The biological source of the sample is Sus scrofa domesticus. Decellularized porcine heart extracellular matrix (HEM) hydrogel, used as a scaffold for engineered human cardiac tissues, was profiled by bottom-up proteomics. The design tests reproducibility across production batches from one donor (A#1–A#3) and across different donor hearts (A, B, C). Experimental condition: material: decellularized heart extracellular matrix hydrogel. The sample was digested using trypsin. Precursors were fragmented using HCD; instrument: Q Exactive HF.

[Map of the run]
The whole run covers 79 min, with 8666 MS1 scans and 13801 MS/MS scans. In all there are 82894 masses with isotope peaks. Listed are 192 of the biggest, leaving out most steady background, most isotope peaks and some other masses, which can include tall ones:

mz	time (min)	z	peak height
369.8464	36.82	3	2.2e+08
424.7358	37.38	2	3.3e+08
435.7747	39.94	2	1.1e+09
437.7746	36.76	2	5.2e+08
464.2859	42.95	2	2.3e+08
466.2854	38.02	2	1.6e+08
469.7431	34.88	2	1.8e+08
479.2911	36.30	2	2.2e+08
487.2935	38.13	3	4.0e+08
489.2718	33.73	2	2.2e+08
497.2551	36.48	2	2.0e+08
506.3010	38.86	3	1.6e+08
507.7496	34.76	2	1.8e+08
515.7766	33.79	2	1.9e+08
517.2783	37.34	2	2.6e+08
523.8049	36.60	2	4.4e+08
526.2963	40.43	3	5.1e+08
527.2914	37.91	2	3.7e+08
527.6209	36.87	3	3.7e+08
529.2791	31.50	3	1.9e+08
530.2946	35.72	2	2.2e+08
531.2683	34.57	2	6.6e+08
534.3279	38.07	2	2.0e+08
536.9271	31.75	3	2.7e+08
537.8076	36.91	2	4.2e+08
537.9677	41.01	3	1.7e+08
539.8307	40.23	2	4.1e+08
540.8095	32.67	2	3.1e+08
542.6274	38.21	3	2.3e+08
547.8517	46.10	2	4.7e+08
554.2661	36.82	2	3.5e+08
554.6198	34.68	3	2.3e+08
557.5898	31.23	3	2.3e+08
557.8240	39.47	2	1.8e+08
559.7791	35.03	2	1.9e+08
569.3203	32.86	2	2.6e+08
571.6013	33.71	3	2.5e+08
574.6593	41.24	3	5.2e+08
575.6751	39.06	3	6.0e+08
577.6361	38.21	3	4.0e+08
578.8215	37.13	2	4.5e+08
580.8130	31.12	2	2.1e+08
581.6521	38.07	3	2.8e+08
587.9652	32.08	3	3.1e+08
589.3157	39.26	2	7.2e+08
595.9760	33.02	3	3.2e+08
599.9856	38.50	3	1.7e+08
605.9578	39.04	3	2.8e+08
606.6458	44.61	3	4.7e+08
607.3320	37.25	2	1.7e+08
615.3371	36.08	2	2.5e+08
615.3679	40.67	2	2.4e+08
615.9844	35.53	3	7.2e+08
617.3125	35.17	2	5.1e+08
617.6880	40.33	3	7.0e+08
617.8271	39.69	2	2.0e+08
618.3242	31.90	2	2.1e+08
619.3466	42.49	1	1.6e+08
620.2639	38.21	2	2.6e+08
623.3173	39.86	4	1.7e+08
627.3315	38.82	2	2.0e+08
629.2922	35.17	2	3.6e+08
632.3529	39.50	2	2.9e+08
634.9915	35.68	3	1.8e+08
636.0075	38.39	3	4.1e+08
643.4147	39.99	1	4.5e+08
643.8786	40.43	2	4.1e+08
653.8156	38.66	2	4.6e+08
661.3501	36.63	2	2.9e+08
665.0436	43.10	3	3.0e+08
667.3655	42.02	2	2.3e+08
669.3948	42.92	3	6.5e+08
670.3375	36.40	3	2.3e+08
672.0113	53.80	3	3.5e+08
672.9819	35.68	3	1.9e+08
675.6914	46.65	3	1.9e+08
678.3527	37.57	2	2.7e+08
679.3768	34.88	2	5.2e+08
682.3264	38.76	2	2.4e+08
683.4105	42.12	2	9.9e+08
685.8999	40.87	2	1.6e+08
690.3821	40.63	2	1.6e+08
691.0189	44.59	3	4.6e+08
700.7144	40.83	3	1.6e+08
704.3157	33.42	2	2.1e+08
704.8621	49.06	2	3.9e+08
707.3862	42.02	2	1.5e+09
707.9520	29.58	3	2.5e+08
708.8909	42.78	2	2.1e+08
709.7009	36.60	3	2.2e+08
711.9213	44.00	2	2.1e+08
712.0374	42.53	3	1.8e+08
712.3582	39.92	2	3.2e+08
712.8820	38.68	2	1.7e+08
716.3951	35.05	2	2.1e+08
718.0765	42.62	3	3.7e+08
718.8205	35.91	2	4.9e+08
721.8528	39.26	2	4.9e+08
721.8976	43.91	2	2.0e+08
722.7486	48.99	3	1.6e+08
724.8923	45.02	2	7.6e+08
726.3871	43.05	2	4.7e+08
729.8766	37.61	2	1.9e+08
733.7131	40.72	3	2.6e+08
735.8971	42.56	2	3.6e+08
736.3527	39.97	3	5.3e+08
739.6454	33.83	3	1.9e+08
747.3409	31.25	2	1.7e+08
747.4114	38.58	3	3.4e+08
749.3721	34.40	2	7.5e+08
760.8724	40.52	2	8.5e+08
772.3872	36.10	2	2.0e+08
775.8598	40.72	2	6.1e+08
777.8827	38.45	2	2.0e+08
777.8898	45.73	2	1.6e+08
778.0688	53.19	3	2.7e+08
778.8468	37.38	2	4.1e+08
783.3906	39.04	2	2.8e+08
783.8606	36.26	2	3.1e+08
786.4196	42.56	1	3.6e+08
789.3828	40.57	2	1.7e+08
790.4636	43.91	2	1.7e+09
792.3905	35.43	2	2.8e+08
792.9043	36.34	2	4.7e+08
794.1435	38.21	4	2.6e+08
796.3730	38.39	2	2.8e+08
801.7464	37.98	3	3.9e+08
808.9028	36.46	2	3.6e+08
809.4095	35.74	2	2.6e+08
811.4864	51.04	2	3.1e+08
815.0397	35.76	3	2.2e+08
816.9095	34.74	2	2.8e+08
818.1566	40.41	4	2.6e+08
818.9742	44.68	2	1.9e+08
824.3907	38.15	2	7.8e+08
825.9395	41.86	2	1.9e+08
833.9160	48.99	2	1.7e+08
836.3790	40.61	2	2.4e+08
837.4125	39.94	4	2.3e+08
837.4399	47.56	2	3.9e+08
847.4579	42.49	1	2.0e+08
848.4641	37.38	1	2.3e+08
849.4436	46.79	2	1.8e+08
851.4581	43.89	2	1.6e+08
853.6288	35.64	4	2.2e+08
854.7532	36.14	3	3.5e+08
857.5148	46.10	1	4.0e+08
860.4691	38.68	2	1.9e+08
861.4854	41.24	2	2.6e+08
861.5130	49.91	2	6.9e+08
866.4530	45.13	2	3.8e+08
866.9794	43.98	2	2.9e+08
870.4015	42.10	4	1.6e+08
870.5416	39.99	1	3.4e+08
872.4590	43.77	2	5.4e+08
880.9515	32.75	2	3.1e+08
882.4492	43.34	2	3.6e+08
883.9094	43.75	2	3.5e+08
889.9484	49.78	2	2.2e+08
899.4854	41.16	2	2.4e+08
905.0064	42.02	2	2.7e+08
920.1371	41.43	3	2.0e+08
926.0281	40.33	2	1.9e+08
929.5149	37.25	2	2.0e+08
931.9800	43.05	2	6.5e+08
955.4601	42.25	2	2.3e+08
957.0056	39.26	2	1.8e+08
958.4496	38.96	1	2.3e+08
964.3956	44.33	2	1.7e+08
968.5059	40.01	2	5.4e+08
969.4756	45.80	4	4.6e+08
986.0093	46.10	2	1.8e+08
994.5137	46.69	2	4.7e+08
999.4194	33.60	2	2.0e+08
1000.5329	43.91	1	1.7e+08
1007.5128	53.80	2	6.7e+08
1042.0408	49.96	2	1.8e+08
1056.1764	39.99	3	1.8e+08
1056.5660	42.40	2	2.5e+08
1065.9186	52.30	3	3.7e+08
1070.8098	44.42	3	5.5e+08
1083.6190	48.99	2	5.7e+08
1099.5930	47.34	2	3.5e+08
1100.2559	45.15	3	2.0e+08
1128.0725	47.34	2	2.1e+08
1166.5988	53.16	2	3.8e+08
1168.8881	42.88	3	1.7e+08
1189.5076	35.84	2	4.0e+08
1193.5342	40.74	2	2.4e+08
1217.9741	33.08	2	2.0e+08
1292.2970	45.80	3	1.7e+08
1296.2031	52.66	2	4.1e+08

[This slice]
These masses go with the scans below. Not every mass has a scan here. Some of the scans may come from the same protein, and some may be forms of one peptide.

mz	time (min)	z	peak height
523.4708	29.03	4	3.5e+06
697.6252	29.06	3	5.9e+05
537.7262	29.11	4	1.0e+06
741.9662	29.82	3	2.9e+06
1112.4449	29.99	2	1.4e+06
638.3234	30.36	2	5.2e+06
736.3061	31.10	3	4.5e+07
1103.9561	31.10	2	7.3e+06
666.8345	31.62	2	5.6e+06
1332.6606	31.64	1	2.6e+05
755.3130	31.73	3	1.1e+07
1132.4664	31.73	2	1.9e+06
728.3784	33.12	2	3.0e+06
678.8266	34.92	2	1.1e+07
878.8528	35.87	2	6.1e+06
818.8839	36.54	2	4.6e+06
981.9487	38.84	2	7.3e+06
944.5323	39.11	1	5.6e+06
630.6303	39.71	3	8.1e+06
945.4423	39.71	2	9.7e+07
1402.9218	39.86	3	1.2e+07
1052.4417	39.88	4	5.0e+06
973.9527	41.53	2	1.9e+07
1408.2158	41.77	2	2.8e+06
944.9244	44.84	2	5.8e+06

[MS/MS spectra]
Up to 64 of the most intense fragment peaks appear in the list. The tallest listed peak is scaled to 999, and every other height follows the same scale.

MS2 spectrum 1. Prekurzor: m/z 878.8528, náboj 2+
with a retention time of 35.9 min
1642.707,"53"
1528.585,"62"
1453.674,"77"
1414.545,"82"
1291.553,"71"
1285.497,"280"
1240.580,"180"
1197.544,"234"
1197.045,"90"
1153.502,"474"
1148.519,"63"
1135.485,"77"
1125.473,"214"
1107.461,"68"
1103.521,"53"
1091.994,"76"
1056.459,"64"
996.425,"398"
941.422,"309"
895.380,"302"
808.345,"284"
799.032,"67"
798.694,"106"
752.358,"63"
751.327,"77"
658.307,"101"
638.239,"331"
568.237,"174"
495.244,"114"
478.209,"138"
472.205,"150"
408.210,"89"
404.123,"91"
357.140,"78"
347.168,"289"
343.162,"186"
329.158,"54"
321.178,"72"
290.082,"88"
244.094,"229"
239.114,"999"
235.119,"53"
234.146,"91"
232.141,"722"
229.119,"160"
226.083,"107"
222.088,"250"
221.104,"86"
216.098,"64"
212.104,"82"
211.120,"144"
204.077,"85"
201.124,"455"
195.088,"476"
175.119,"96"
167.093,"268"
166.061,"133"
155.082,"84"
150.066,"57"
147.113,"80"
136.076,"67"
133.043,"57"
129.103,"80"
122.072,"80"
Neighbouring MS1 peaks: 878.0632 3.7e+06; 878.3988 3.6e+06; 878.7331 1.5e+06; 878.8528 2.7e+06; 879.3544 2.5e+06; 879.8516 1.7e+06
Annotation: 175.119 is y1, 232.141 is y2, 347.168 is y3, 478.209 is y4, 638.239 is y5, 751.327 is y6, 808.345 is y7, 895.380 is y8, 996.425 is y9, 1125.473 is y10, 1285.497 is y11, 1414.545 is y12, 1528.585 is y13, 229.119 is b2, 343.162 is b3, 472.205 is b4, 329.158 is y3-H2O, 1107.461 is y10-H2O, 201.124 is a2, 404.123 is internal NEC[Carbamidomethyl], 133.043 is C(cam) immonium
Ranking:
1. DINEC[Carbamidomethyl]ETSGIC[Carbamidomethyl]MN[Deamidated]GR (confidence 0.99)
From: Fibrillin-1 (FBN1, Q9TV36)

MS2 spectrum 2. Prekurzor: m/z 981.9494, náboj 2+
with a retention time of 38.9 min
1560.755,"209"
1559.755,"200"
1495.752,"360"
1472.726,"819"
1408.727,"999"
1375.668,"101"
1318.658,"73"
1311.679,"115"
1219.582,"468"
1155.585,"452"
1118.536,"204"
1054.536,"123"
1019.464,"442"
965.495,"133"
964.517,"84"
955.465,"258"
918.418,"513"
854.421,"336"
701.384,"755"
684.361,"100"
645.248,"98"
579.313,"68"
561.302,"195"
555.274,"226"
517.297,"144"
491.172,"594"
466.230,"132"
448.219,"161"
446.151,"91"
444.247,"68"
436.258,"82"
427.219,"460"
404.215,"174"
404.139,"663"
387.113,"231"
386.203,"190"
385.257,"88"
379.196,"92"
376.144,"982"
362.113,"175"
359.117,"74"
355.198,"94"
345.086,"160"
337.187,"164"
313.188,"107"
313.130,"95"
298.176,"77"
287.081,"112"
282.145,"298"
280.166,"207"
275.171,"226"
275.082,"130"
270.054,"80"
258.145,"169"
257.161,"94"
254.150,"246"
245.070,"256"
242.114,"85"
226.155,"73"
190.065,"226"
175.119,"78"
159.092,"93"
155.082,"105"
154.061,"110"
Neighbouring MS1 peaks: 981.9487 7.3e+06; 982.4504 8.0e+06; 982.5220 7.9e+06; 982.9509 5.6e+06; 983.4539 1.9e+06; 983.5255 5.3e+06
Annotation: 175.119 is y1, 385.257 is y3, 918.418 is y7, 1019.464 is y8, 1118.536 is y9, 1219.582 is y10, 1318.658 is y11, 1375.668 is y12, 1472.726 is y13, 1559.755 is y14, 404.139 is b2, 491.172 is b3, 645.248 is b5, 854.421 is y7-CH4SO, 955.465 is y8-CH4SO, 1054.536 is y9-CH4SO, 1155.585 is y10-CH4SO, 1311.679 is y12-CH4SO, 1408.727 is y13-CH4SO, 1495.752 is y14-CH4SO, 190.065 is a1, 376.144 is a2, 242.114 is internal SPG, 254.150 is internal PGV, 258.145 is internal GVT, 280.166 is internal VTP-H2O, 298.176 is internal VTP, 355.198 is internal PGVT, 427.219 is internal VTPE, 159.092 is W immonium, 1560.755 is y14 M+1
Ranking:
1. [Carbamidomethyl]-C[Carbamidomethyl]WSPGVTVTPEM[Oxidation]C[Carbamidomethyl]PIR (confidence 0.60)
2. [Carbamidomethyl]-C[Carbamidomethyl]WSPGVTVTP[Oxidation]EMC[Carbamidomethyl]PIR (confidence 0.10)
3. another sequence or form (confidence 0.30)
From: Fibrillin-1 (FBN1, Q9TV36), if the peptide is right

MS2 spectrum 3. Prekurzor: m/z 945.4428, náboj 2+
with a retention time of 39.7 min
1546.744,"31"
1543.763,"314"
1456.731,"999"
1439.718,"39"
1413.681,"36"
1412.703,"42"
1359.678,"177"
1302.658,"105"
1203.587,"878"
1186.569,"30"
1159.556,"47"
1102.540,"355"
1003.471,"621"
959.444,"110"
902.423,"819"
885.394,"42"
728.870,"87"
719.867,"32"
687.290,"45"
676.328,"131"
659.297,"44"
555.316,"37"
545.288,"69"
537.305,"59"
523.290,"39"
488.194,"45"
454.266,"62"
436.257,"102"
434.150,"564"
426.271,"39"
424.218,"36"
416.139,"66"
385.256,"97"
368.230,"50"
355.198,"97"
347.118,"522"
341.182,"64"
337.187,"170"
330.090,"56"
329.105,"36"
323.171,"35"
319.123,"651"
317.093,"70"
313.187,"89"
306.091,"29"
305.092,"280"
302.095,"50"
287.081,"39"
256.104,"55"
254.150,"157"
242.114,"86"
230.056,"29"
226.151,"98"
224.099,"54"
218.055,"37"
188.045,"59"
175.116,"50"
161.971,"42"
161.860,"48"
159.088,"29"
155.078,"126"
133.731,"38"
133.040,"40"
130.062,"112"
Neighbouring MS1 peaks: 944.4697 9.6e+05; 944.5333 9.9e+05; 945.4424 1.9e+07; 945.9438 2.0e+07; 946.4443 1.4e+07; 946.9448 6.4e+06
Annotation: 385.256 is y3, 545.288 is y4, 676.328 is y5, 902.423 is y7, 1003.471 is y8, 1102.540 is y9, 1203.587 is y10, 1302.658 is y11, 1359.678 is y12, 1456.731 is y13, 728.870 is y13++, 1543.763 is y14, 347.118 is b2, 434.150 is b3, 687.290 is b6, 368.230 is y3-NH3, 659.297 is y5-NH3, 885.394 is y7-NH3, 1186.569 is y10-NH3, 719.867 is y13-H2O++, 329.105 is b2-H2O, 416.139 is b3-H2O, 319.123 is a2, 242.114 is internal SPG, 254.150 is internal PGV, 341.182 is internal SPGV, 355.198 is internal PGVT, 454.266 is internal PGVTV, 555.316 is internal PGVTVT
Ranking:
1. C[Carbamidomethyl]WSPGVTVTPEMC[Carbamidomethyl]PIR (confidence 0.99)
From: Fibrillin-1 (FBN1, Q9TV36)

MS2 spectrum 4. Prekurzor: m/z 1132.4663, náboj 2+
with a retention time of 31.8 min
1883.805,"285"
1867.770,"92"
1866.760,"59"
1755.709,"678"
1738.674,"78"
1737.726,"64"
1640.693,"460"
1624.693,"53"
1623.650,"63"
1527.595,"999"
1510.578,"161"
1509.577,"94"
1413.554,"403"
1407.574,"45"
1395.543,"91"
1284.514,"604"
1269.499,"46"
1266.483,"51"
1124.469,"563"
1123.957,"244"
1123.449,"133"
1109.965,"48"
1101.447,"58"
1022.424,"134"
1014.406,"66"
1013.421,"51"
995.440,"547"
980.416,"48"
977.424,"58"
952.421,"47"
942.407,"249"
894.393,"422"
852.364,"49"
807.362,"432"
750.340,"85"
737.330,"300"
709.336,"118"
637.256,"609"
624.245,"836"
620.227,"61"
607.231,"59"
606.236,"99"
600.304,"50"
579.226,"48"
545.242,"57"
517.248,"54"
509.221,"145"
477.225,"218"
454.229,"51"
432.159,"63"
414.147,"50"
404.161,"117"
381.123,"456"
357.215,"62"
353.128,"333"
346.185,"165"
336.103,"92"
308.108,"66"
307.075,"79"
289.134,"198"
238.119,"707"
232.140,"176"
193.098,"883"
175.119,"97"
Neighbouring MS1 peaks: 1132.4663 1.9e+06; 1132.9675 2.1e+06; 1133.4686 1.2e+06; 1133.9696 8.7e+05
Annotation: 175.119 is y1, 232.140 is y2, 346.185 is y3, 477.225 is y4, 637.256 is y5, 750.340 is y6, 807.362 is y7, 894.393 is y8, 995.440 is y9, 1284.514 is y11, 1413.554 is y12, 1527.595 is y13, 1640.693 is y14, 1755.709 is y15, 1883.805 is y16, 942.407 is y16++, 1022.424 is y17++, 381.123 is b2, 509.221 is b3, 624.245 is b4, 737.330 is b5, 980.416 is b7, 1269.499 is b9, 620.227 is y5-NH3, 977.424 is y9-H2O, 1395.543 is y12-H2O, 1509.577 is y13-H2O, 1510.578 is y13-NH3, 1623.650 is y14-NH3, 1738.674 is y15-NH3, 1013.421 is y17-H2O++, 606.236 is b4-H2O, 193.098 is a1, 353.128 is a2, 709.336 is a5, 952.421 is a7, 1123.449 is parent-H2O++, 1123.957 is parent-NH3++, 289.134 is internal C[Carbamidomethyl]K, 357.215 is internal KDI, 404.161 is internal C[Carbamidomethyl]KD, 517.248 is internal C[Carbamidomethyl]KDI
Ranking:
1. [Carbamidomethyl]-YC[Carbamidomethyl]KDINEC[Carbamidomethyl]ETSGIC[Carbamidomethyl]MNGR (confidence 0.90)
From: Fibrillin-1 (FBN1, Q9TV36)

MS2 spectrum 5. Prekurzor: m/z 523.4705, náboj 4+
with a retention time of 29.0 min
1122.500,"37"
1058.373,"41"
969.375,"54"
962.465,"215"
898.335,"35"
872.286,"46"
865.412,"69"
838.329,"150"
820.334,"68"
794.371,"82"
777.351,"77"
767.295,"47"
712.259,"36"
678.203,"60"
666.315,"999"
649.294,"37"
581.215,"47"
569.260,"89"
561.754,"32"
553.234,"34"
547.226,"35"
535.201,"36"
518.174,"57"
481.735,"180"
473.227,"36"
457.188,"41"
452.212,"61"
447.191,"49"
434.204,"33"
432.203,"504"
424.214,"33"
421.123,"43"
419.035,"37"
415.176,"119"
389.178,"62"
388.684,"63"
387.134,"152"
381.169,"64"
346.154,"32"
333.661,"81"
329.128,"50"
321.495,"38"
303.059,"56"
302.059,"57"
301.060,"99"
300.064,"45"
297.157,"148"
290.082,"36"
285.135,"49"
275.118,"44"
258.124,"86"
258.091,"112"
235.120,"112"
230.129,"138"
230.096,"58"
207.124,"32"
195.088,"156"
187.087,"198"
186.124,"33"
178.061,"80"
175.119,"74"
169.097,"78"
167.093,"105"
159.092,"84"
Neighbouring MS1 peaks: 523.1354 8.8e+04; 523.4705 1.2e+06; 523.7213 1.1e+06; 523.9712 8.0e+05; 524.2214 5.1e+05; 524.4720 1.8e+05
Annotation: 175.119 is y1, 432.203 is y3, 569.260 is y4, 285.135 is y4++, 666.315 is y5, 333.661 is y5++, 794.371 is y6, 865.412 is y7, 962.465 is y8, 481.735 is y8++, 321.495 is y8+++, 1122.500 is y9, 561.754 is y9++, 820.334 is y13++, 547.226 is y13+++, 258.124 is b2, 838.329 is b7, 969.375 is b8, 415.176 is y3-NH3, 649.294 is y5-NH3, 777.351 is y6-NH3, 389.178 is y6-NH3++, 473.227 is y8-NH3++, 553.234 is y9-NH3++, 230.129 is a2, 167.093 is internal GH-CO, 169.097 is internal PA, 195.088 is internal GH, 207.124 is internal HP-CO, 230.096 is internal PC[Carbamidomethyl]-CO, 235.120 is internal HP, 258.091 is internal PC[Carbamidomethyl], 290.082 is internal C[Carbamidomethyl]E, 297.157 is internal PAQ, 329.128 is internal C[Carbamidomethyl]PA, 381.169 is internal WGH, 387.134 is internal PC[Carbamidomethyl]E, 421.123 is internal C[Carbamidomethyl]EM, 457.188 is internal C[Carbamidomethyl]PAQ, 518.174 is internal PC[Carbamidomethyl]EM, 678.203 is internal PC[Carbamidomethyl]EMC[Carbamidomethyl], 159.092 is W immonium
Ranking:
1. AWGHPC[Carbamidomethyl]EMC[Carbamidomethyl]PAQPHPC[Carbamidomethyl]R (confidence 0.99)
From: Fibrillin-1 (FBN1, Q9TV36)

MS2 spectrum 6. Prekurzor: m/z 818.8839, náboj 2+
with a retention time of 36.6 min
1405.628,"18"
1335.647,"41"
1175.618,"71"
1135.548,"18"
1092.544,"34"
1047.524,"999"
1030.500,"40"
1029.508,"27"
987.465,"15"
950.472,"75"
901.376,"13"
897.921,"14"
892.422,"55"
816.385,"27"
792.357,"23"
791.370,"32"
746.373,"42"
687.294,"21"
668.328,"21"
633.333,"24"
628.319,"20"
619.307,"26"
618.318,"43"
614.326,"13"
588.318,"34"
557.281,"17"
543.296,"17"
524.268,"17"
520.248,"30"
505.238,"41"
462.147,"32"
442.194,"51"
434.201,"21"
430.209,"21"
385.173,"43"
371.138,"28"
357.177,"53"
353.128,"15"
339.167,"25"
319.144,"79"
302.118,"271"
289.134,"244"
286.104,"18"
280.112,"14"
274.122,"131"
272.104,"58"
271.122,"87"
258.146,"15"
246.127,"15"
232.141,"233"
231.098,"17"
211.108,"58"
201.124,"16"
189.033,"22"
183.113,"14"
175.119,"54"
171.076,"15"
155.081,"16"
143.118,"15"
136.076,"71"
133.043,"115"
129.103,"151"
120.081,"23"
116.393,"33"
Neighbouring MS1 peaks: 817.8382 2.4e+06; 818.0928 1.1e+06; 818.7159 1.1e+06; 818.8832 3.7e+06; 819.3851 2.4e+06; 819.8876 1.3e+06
Annotation: 175.119 is y1, 232.141 is y2, 434.201 is y4, 505.238 is y5, 618.318 is y6, 746.373 is y7, 950.472 is y9, 1047.524 is y10, 524.268 is y10++, 1175.618 is y11, 588.318 is y11++, 1335.647 is y12, 668.328 is y12++, 189.033 is b1, 302.118 is b2, 462.147 is b3, 687.294 is b5, 1405.628 is b12, 1029.508 is y10-H2O, 1030.500 is y10-NH3, 274.122 is a2, 155.081 is internal PG, 289.134 is internal C[Carbamidomethyl]K, 430.209 is internal PGFQ, 543.296 is internal PGFQL, 120.081 is F immonium, 133.043 is C(cam) immonium
Ranking:
1. [Formyl]-C[Carbamidomethyl]IC[Carbamidomethyl]KPGFQLASDGR (confidence 0.90)
From: Fibrillin-1 (FBN1, Q9TV36)

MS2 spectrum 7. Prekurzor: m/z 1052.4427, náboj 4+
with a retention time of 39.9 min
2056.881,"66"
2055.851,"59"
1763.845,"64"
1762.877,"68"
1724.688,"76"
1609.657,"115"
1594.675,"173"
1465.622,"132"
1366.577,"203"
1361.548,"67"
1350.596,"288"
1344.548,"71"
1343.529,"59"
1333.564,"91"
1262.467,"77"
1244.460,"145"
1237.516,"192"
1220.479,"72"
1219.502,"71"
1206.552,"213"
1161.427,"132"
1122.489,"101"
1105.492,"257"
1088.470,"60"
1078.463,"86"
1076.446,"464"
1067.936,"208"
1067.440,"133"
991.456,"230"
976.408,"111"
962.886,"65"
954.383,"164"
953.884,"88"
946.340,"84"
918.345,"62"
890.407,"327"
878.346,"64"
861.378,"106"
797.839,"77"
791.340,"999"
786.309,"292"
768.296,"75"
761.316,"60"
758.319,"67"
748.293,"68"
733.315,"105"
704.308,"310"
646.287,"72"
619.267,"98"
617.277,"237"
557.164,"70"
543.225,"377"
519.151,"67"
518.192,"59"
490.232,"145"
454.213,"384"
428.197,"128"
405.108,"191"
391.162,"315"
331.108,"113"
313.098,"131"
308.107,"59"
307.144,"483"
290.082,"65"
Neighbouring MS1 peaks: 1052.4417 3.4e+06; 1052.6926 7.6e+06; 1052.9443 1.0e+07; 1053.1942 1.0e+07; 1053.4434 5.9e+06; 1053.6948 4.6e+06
Annotation: 307.144 is y2, 454.213 is y3, 617.277 is y4, 704.308 is y5, 791.340 is y6, 890.407 is y7, 991.456 is y8, 1105.492 is y9, 1206.552 is y10, 1366.577 is y11, 1609.657 is y14, 1724.688 is y15, 1076.446 is y19++, 391.162 is b3, 490.232 is b4, 1122.489 is b9, 1237.516 is b10, 619.267 is b10++, 1350.596 is b11, 1465.622 is b12, 733.315 is b12++, 1594.675 is b13, 797.839 is b13++, 2055.851 is b17, 1088.470 is y9-NH3, 1067.440 is y19-H2O++, 976.408 is b8-NH3, 1219.502 is b10-H2O, 1220.479 is b10-NH3, 1333.564 is b11-NH3, 962.886 is b16-H2O++, 290.082 is internal C[Carbamidomethyl]E, 308.107 is internal FC[Carbamidomethyl], 405.108 is internal C[Carbamidomethyl]ED, 428.197 is internal PGIC[Carbamidomethyl], 518.192 is internal C[Carbamidomethyl]EDI, 543.225 is internal PGIC[Carbamidomethyl]D, 1067.936 is y19-H2O++ M+1
Ranking:
1. FNEVSQKC[Carbamidomethyl]EDIDEC[Carbamidomethyl]STIPGIC[Carbamidomethyl]DGGEC[Carbamidomethyl]TNTVSSYFC[Carbamidomethyl]K (confidence 0.99)
From: Fibrillin-1 (FBN1, Q9TV36)

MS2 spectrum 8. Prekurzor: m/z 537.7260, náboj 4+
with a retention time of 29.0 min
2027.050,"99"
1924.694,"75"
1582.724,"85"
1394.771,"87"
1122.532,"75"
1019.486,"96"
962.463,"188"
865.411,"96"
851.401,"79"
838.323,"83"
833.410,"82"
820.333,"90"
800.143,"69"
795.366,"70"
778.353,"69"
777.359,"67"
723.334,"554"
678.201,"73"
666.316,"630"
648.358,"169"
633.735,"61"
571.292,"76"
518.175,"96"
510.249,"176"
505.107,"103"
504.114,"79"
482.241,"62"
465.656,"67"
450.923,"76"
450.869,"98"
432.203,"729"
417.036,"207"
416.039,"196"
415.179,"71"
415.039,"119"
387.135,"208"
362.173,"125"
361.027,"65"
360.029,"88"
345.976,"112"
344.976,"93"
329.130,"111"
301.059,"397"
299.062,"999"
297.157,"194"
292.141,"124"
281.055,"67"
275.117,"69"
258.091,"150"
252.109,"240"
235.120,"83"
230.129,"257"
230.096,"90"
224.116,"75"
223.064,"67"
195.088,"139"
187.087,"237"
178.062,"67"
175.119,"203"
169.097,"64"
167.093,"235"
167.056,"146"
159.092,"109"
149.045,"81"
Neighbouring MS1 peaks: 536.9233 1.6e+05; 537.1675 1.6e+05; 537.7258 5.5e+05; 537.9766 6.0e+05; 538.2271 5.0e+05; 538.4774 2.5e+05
Annotation: 175.119 is y1, 432.203 is y3, 723.334 is y5, 362.173 is y5++, 851.401 is y6, 1019.486 is y8, 510.249 is y8++, 838.323 is b7, 415.179 is y3-NH3, 820.333 is b7-H2O, 230.129 is a2, 292.141 is internal GHP, 297.157 is internal PAQ, 329.130 is internal C[Carbamidomethyl]PA, 387.135 is internal PC[Carbamidomethyl]E, 518.175 is internal PC[Carbamidomethyl]EM, 678.201 is internal PC[Carbamidomethyl]EMC[Carbamidomethyl], 159.092 is W immonium
Ranking:
1. AWGHPC[Carbamidomethyl]EMC[Carbamidomethyl]PAQPH[Carbamidomethyl]PC[Carbamidomethyl]R (confidence 0.35)
2. another sequence or form (confidence 0.65)
From: Fibrillin-1 (FBN1, Q9TV36), if the peptide is right

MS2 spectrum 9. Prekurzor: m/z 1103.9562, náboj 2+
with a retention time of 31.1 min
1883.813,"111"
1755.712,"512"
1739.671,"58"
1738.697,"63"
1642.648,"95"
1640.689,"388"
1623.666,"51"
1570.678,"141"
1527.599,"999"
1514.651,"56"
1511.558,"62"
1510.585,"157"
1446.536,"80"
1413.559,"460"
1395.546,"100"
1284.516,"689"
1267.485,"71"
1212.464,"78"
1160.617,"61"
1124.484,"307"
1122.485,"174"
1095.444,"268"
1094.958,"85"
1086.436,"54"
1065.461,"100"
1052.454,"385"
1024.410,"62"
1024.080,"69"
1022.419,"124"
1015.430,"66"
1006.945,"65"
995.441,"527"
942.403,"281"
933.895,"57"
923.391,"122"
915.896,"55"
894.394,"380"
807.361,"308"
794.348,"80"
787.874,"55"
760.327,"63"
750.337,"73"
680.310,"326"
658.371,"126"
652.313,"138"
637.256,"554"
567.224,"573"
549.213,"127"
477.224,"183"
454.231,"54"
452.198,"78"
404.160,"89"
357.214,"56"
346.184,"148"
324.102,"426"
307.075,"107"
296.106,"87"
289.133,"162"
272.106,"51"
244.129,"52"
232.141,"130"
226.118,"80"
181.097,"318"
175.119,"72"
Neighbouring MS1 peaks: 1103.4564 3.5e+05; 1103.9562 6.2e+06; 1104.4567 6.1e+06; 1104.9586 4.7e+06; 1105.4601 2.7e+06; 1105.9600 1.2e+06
Against scan 4, the neutral mass is about 57.02 Da lighter. Recurring here: scan 4's y11, y12, y13, y14, y15, y16, y16++ and y17++. Shifted by that mass: scan 4's b2 to 324.102, b3 to 452.198, b4 to 567.224, b5 to 680.310, b7 to 923.391.
Annotation: 175.119 is y1, 232.141 is y2, 346.184 is y3, 477.224 is y4, 637.256 is y5, 750.337 is y6, 807.361 is y7, 894.394 is y8, 995.441 is y9, 1124.484 is y10, 1284.516 is y11, 1413.559 is y12, 1527.599 is y13, 1640.689 is y14, 1755.712 is y15, 1883.813 is y16, 942.403 is y16++, 1022.419 is y17++, 324.102 is b2, 452.198 is b3, 567.224 is b4, 680.310 is b5, 794.348 is b6, 923.391 is b7, 1212.464 is b9, 1267.485 is y11-NH3, 1395.546 is y12-H2O, 1510.585 is y13-NH3, 1623.666 is y14-NH3, 1738.697 is y15-NH3, 933.895 is y16-NH3++, 549.213 is b4-H2O, 296.106 is a2, 652.313 is a5, 1094.958 is parent-H2O++, 1095.444 is parent-NH3++, 244.129 is internal KD, 289.133 is internal C[Carbamidomethyl]K, 357.214 is internal KDI, 404.160 is internal C[Carbamidomethyl]KD
Ranking:
1. YC[Carbamidomethyl]KDINEC[Carbamidomethyl]ETSGIC[Carbamidomethyl]MNGR (confidence 0.99)
From: Fibrillin-1 (FBN1, Q9TV36)

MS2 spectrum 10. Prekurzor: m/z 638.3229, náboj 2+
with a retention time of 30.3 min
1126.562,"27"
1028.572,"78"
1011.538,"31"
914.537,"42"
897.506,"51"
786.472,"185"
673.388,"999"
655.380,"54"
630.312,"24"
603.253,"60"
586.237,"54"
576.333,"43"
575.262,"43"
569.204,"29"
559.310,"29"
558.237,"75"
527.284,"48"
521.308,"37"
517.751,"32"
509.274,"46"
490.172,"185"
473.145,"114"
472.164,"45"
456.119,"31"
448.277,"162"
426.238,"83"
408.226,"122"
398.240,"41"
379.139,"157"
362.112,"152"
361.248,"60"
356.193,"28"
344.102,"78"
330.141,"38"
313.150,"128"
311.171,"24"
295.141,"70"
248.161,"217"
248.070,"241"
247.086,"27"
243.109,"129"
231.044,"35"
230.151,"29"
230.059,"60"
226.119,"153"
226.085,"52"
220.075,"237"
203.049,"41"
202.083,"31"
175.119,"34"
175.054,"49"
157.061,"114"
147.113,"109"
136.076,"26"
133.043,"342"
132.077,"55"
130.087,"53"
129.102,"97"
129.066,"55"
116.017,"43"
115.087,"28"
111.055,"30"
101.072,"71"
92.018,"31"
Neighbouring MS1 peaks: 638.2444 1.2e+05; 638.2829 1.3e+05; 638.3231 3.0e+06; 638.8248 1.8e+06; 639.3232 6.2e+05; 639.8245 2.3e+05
Annotation: 147.113 is y1, 248.161 is y2, 361.248 is y3, 448.277 is y4, 576.333 is y5, 673.388 is y6, 786.472 is y7, 914.537 is y8, 1028.572 is y9, 248.070 is b2, 362.112 is b3, 490.172 is b4, 603.253 is b5, 129.102 is y1-H2O, 130.087 is y1-NH3, 230.151 is y2-H2O, 559.310 is y5-NH3, 655.380 is y6-H2O, 897.506 is y8-NH3, 1011.538 is y9-NH3, 230.059 is b2-H2O, 344.102 is b3-H2O, 472.164 is b4-H2O, 473.145 is b4-NH3, 133.043 is a1, 220.075 is a2, 575.262 is a5, 202.083 is internal SN, 226.119 is internal PQ, 243.109 is internal NQ, 295.141 is internal PQS-H2O, 313.150 is internal PQS, 330.141 is internal SNQ, 356.193 is internal NQL, 426.238 is internal LPQS, 527.284 is internal PQSIT, 101.072 is Q immonium
Ranking:
1. C[Carbamidomethyl]SNQLPQSITK (confidence 0.99)
From: Fibrillin-1 (FBN1, Q9TV36)

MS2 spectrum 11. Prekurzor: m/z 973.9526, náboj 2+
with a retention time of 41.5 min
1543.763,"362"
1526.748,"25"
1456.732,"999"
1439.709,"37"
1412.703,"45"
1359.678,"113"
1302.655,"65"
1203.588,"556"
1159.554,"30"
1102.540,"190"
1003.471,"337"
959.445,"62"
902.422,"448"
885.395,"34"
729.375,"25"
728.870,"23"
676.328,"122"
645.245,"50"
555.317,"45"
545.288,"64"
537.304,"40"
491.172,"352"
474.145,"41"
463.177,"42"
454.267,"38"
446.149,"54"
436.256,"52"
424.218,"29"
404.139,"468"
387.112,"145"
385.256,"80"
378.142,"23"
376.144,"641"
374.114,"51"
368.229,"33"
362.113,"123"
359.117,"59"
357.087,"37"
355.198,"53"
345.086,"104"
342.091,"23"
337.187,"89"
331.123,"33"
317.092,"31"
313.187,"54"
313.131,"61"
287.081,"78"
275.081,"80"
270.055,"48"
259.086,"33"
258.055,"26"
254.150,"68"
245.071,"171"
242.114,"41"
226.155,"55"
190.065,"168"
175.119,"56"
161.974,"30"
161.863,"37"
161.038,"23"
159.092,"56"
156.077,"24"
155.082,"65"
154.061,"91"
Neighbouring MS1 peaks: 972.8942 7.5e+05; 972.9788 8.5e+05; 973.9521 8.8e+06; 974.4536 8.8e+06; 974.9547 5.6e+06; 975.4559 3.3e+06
Compared with scan 3, the neutral mass is about 57.02 Da heavier. Recurring here: that scan's y8, y9, y10, y11, y12, y13, y13++ and y14. Shifted by that mass: scan 3's b2 to 404.139, b3 to 491.172.
Annotation: 175.119 is y1, 385.256 is y3, 545.288 is y4, 676.328 is y5, 902.422 is y7, 1003.471 is y8, 1102.540 is y9, 1203.588 is y10, 1302.655 is y11, 1359.678 is y12, 1456.732 is y13, 728.870 is y13++, 1543.763 is y14, 404.139 is b2, 491.172 is b3, 645.245 is b5, 368.229 is y3-NH3, 885.395 is y7-NH3, 1439.709 is y13-NH3, 1526.748 is y14-NH3, 190.065 is a1, 376.144 is a2, 463.177 is a3, 155.082 is internal PG, 242.114 is internal SPG, 254.150 is internal PGV, 355.198 is internal PGVT, 454.267 is internal PGVTV, 555.317 is internal PGVTVT, 159.092 is W immonium, 729.375 is y13++ M+1
Ranking:
1. [Carbamidomethyl]-C[Carbamidomethyl]WSPGVTVTPEMC[Carbamidomethyl]PIR (confidence 0.60)
2. another sequence or form (confidence 0.40)
From: Fibrillin-1 (FBN1, Q9TV36), if the peptide is right

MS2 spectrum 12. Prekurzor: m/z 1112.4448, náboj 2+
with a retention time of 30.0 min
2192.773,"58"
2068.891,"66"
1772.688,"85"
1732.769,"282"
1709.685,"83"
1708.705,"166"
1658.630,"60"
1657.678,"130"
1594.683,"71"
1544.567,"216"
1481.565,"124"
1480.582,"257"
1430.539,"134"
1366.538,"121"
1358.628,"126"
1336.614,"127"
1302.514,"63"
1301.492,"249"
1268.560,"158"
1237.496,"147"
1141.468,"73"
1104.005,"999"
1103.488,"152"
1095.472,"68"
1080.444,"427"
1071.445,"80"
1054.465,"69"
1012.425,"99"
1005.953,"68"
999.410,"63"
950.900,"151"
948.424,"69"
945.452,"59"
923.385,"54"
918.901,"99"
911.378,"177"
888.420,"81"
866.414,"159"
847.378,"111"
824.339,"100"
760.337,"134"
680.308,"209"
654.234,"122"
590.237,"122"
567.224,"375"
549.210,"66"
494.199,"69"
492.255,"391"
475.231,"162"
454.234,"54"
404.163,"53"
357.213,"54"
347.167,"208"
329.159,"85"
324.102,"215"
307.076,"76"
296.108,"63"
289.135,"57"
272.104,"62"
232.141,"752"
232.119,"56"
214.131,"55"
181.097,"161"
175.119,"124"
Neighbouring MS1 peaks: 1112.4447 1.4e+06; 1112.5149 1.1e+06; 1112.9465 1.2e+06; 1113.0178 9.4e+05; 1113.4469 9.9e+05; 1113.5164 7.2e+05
Relative to scan 9, this peptide measures about 16.98 Da heavier. Recurring here: that scan's b2, b4, b5, b7, y1 and y2. Shifted by that mass: scan 9's y4 to 494.199, y5 to 654.234, y7 to 824.339, y8 to 911.378, y9 to 1012.425.
Annotation: 175.119 is y1, 232.141 is y2, 347.167 is y3, 494.199 is y4, 654.234 is y5, 824.339 is y7, 911.378 is y8, 1012.425 is y9, 1141.468 is y10, 1301.492 is y11, 1430.539 is y12, 1544.567 is y13, 1657.678 is y14, 1772.688 is y15, 950.900 is y16++, 324.102 is b2, 567.224 is b4, 680.308 is b5, 923.385 is b7, 214.131 is y2-H2O, 329.159 is y3-H2O, 590.237 is y5-CH4SO, 760.337 is y7-CH4SO, 847.378 is y8-CH4SO, 948.424 is y9-CH4SO, 1237.496 is y11-CH4SO, 1366.538 is y12-CH4SO, 1480.582 is y13-CH4SO, 918.901 is y16-CH4SO++, 549.210 is b4-H2O, 296.108 is a2, 1080.444 is parent-CH4SO++, 357.213 is internal KDI, 404.163 is internal C[Carbamidomethyl]KD
Ranking:
1. YC[Carbamidomethyl]KDINEC[Carbamidomethyl]ETSGIC[Carbamidomethyl]M[Oxidation]N[Deamidated]GR (confidence 0.99)
From: Fibrillin-1 (FBN1, Q9TV36)

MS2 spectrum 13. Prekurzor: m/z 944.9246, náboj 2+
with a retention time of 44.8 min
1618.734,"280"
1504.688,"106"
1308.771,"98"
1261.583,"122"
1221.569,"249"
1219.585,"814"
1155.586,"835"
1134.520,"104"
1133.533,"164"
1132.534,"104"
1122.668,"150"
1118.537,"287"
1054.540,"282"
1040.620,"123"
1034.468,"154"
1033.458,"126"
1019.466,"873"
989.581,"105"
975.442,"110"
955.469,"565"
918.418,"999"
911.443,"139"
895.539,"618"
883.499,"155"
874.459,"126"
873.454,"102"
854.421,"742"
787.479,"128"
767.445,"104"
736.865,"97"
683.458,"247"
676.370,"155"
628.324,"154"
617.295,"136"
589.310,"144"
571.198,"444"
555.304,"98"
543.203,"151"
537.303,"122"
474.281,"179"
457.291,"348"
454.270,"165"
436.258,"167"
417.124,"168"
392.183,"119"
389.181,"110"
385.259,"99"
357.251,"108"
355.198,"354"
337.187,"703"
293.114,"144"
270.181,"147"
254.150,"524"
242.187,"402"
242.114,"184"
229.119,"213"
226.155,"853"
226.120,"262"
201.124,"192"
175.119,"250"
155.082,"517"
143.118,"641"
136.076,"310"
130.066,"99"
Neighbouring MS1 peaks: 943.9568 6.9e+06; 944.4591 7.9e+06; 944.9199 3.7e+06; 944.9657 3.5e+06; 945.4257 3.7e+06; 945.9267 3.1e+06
Annotation: 175.119 is y1, 385.259 is y3, 918.418 is y7, 1019.466 is y8, 1118.537 is y9, 1219.585 is y10, 736.865 is y13++, 417.124 is b3, 571.198 is b5, 628.324 is y5-CH4SO, 854.421 is y7-CH4SO, 955.469 is y8-CH4SO, 1054.540 is y9-CH4SO, 1155.586 is y10-CH4SO, 543.203 is a5, 242.114 is internal SPG, 254.150 is internal PGV, 355.198 is internal PGVT, 454.270 is internal PGVTV
Ranking:
1. C[Pyro-carbamidomethyl]WSPGVTVTPEM[Oxidation]C[Carbamidomethyl]PIR (confidence 0.55)
2. C[Pyro-carbamidomethyl]WSPGVTVTP[Oxidation]EMC[Carbamidomethyl]PIR (confidence 0.15)
3. another sequence or form (confidence 0.30)
From: Fibrillin-1 (FBN1, Q9TV36), if the peptide is right

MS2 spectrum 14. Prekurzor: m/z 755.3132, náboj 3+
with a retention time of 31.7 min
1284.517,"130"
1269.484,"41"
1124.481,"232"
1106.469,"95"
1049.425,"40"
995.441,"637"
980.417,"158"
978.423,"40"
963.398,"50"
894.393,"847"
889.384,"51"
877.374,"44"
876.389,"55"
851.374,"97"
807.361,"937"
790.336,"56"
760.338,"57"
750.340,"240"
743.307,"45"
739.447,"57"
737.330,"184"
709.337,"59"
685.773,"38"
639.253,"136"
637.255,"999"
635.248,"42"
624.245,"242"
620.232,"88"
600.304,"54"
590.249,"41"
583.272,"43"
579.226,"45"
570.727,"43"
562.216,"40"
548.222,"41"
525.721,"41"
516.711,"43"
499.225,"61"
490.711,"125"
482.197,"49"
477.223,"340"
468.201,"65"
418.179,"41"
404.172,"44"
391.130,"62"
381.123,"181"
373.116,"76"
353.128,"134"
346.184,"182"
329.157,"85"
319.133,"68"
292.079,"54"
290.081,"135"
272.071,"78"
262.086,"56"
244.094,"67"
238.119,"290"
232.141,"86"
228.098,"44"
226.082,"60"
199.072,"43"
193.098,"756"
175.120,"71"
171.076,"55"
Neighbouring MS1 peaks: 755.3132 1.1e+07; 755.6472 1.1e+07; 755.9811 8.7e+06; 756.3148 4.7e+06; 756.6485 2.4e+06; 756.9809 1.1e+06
The same neutral mass as scan 4, at another charge and at about the same time. The peaks in common include scan 4's y3, y4, y5, y6, y7, y8, y9 and y11.
Annotation: 175.120 is y1, 232.141 is y2, 346.184 is y3, 477.223 is y4, 637.255 is y5, 319.133 is y5++, 750.340 is y6, 807.361 is y7, 894.393 is y8, 995.441 is y9, 1124.481 is y10, 1284.517 is y11, 381.123 is b2, 624.245 is b4, 737.330 is b5, 851.374 is b6, 980.417 is b7, 490.711 is b7++, 570.727 is b8++, 1269.484 is b9, 635.248 is b9++, 685.773 is b10++, 329.157 is y3-NH3, 620.232 is y5-NH3, 790.336 is y7-NH3, 876.389 is y8-H2O, 877.374 is y8-NH3, 978.423 is y9-NH3, 1106.469 is y10-H2O, 963.398 is b7-NH3, 482.197 is b7-NH3++, 562.216 is b8-NH3++, 193.098 is a1, 353.128 is a2, 709.337 is a5, 226.082 is internal NE-H2O, 244.094 is internal NE, 262.086 is internal EC[Carbamidomethyl]-CO, 272.071 is internal EC[Carbamidomethyl]-H2O, 290.081 is internal EC[Carbamidomethyl], 292.079 is internal C[Carbamidomethyl]M, 373.116 is internal C[Carbamidomethyl]ET-H2O, 391.130 is internal C[Carbamidomethyl]ET, 418.179 is internal SGIC[Carbamidomethyl]
Ranking:
1. [Carbamidomethyl]-YC[Carbamidomethyl]KDINEC[Carbamidomethyl]ETSGIC[Carbamidomethyl]MNGR (confidence 0.85)
2. another sequence or form (confidence 0.15)
From: Fibrillin-1 (FBN1, Q9TV36)

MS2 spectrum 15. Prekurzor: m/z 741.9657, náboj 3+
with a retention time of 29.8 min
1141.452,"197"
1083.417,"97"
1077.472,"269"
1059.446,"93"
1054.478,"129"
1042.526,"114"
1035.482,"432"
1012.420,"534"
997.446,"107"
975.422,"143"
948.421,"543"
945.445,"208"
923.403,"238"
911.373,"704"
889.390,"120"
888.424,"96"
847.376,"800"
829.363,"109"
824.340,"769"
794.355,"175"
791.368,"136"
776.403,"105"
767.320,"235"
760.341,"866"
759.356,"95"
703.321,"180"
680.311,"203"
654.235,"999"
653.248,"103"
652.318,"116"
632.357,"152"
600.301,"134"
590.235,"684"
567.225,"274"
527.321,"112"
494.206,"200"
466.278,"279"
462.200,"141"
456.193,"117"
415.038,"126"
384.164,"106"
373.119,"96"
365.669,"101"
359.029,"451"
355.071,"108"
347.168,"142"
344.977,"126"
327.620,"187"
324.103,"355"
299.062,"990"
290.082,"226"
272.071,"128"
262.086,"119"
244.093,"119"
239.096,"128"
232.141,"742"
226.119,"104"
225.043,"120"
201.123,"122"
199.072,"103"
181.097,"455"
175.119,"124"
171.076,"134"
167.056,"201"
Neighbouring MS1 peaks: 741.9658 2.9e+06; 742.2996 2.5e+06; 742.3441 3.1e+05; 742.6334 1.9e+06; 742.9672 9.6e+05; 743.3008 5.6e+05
Same neutral mass as scan 12, in a different charge state and at about the same time. Recurring here: scan 12's y2, y3, y4, y5, y7, y8, y9 and y10.
Annotation: 175.119 is y1, 232.141 is y2, 347.168 is y3, 494.206 is y4, 654.235 is y5, 327.620 is y5++, 767.320 is y6, 384.164 is y6++, 824.340 is y7, 911.373 is y8, 456.193 is y8++, 1012.420 is y9, 1141.452 is y10, 324.103 is b2, 567.225 is b4, 680.311 is b5, 794.355 is b6, 923.403 is b7, 462.200 is b7++, 1083.417 is b8, 239.096 is y4-NH3++, 590.235 is y5-CH4SO, 703.321 is y6-CH4SO, 760.341 is y7-CH4SO, 847.376 is y8-CH4SO, 948.421 is y9-CH4SO, 1077.472 is y10-CH4SO, 652.318 is a5, 244.093 is internal NE, 262.086 is internal EC[Carbamidomethyl]-CO, 272.071 is internal EC[Carbamidomethyl]-H2O, 290.082 is internal EC[Carbamidomethyl]
Ranking:
1. YC[Carbamidomethyl]KDINEC[Carbamidomethyl]ETSGIC[Carbamidomethyl]M[Oxidation]N[Deamidated]GR (confidence 0.99)
From: Fibrillin-1 (FBN1, Q9TV36)

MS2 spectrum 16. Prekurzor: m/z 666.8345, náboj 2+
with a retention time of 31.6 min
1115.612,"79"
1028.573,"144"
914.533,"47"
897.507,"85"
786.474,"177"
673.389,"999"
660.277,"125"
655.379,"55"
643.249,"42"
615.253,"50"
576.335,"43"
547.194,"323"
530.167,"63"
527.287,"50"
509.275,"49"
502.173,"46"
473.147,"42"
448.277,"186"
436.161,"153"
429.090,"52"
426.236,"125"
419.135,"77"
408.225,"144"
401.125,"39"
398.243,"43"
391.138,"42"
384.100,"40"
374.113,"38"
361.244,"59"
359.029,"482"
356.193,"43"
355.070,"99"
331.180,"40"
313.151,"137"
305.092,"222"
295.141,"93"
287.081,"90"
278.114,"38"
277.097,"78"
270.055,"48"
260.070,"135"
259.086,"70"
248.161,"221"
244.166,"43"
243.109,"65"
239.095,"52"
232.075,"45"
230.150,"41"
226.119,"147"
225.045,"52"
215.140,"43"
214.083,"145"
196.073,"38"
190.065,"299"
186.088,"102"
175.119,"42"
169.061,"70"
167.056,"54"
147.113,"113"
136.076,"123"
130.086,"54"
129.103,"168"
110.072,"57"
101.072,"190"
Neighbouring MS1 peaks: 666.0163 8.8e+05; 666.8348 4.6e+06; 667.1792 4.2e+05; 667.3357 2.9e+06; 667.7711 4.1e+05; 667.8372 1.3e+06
Compared with scan 10, this peptide measures about 57.02 Da heavier. The peaks in common include that scan's y2, y3, y4, y5, y6, y7, y8 and y9. Shifted by that mass: that scan's b2 to 305.092, b3 to 419.135, b4 to 547.194, b5 to 660.277.
Annotation: 147.113 is y1, 248.161 is y2, 361.244 is y3, 448.277 is y4, 576.335 is y5, 673.389 is y6, 786.474 is y7, 914.533 is y8, 1028.573 is y9, 1115.612 is y10, 305.092 is b2, 419.135 is b3, 547.194 is b4, 660.277 is b5, 129.103 is y1-H2O, 130.086 is y1-NH3, 230.150 is y2-H2O, 655.379 is y6-H2O, 897.507 is y8-NH3, 287.081 is b2-H2O, 401.125 is b3-H2O, 530.167 is b4-NH3, 643.249 is b5-NH3, 190.065 is a1, 277.097 is a2, 391.138 is a3, 215.140 is internal IT, 226.119 is internal PQ, 243.109 is internal NQ, 295.141 is internal PQS-H2O, 313.151 is internal PQS, 356.193 is internal NQL, 426.236 is internal LPQS, 527.287 is internal PQSIT, 101.072 is Q immonium
Ranking:
1. [Carbamidomethyl]-C[Carbamidomethyl]SNQLPQSITK (confidence 0.90)
From: Fibrillin-1 (FBN1, Q9TV36)

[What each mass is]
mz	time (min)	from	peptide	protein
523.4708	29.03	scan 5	AWGHPC[Carbamidomethyl]EMC[Carbamidomethyl]PAQPHPC[Carbamidomethyl]R	FBN1
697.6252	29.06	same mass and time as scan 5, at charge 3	AWGHPC[Carbamidomethyl]EMC[Carbamidomethyl]PAQPHPC[Carbamidomethyl]R	FBN1
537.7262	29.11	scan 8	AWGHPC[Carbamidomethyl]EMC[Carbamidomethyl]PAQPH[Carbamidomethyl]PC[Carbamidomethyl]R (only a guess)	FBN1, if the peptide is right
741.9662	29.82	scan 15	YC[Carbamidomethyl]KDINEC[Carbamidomethyl]ETSGIC[Carbamidomethyl]M[Oxidation]N[Deamidated]GR	FBN1
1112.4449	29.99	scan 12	YC[Carbamidomethyl]KDINEC[Carbamidomethyl]ETSGIC[Carbamidomethyl]M[Oxidation]N[Deamidated]GR	FBN1
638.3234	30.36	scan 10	C[Carbamidomethyl]SNQLPQSITK	FBN1
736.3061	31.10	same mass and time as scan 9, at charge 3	YC[Carbamidomethyl]KDINEC[Carbamidomethyl]ETSGIC[Carbamidomethyl]MNGR	FBN1
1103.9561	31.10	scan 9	YC[Carbamidomethyl]KDINEC[Carbamidomethyl]ETSGIC[Carbamidomethyl]MNGR	FBN1
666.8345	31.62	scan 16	[Carbamidomethyl]-C[Carbamidomethyl]SNQLPQSITK	FBN1
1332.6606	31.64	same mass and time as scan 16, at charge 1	[Carbamidomethyl]-C[Carbamidomethyl]SNQLPQSITK	FBN1
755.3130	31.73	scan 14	[Carbamidomethyl]-YC[Carbamidomethyl]KDINEC[Carbamidomethyl]ETSGIC[Carbamidomethyl]MNGR	FBN1
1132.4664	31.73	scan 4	[Carbamidomethyl]-YC[Carbamidomethyl]KDINEC[Carbamidomethyl]ETSGIC[Carbamidomethyl]MNGR	FBN1
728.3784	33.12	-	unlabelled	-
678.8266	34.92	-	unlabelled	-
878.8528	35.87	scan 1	DINEC[Carbamidomethyl]ETSGIC[Carbamidomethyl]MN[Deamidated]GR	FBN1
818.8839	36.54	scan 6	[Formyl]-C[Carbamidomethyl]IC[Carbamidomethyl]KPGFQLASDGR	FBN1
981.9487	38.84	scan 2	[Carbamidomethyl]-C[Carbamidomethyl]WSPGVTVTPEM[Oxidation]C[Carbamidomethyl]PIR (uncertain)	FBN1, if the peptide is right
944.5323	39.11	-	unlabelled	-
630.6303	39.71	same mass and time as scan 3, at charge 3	C[Carbamidomethyl]WSPGVTVTPEMC[Carbamidomethyl]PIR	FBN1
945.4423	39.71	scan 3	C[Carbamidomethyl]WSPGVTVTPEMC[Carbamidomethyl]PIR	FBN1
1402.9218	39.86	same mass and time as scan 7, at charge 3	FNEVSQKC[Carbamidomethyl]EDIDEC[Carbamidomethyl]STIPGIC[Carbamidomethyl]DGGEC[Carbamidomethyl]TNTVSSYFC[Carbamidomethyl]K	FBN1
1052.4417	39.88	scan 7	FNEVSQKC[Carbamidomethyl]EDIDEC[Carbamidomethyl]STIPGIC[Carbamidomethyl]DGGEC[Carbamidomethyl]TNTVSSYFC[Carbamidomethyl]K	FBN1
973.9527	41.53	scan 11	[Carbamidomethyl]-C[Carbamidomethyl]WSPGVTVTPEMC[Carbamidomethyl]PIR (uncertain)	FBN1, if the peptide is right
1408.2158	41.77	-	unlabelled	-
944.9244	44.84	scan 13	C[Pyro-carbamidomethyl]WSPGVTVTPEM[Oxidation]C[Carbamidomethyl]PIR (uncertain)	FBN1, if the peptide is right

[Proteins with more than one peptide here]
- Scans 1, 3, 4, 5, 6, 7, 9, 10, 12, 14, 15 and 16: 7 peptides of Fibrillin-1 (FBN1, Q9TV36). These scans cover residues 216-232, 279-314, 345-355, 365-380 and 596-627 of its 2871 residues. Scans 2, 8, 11 and 13 may belong here too.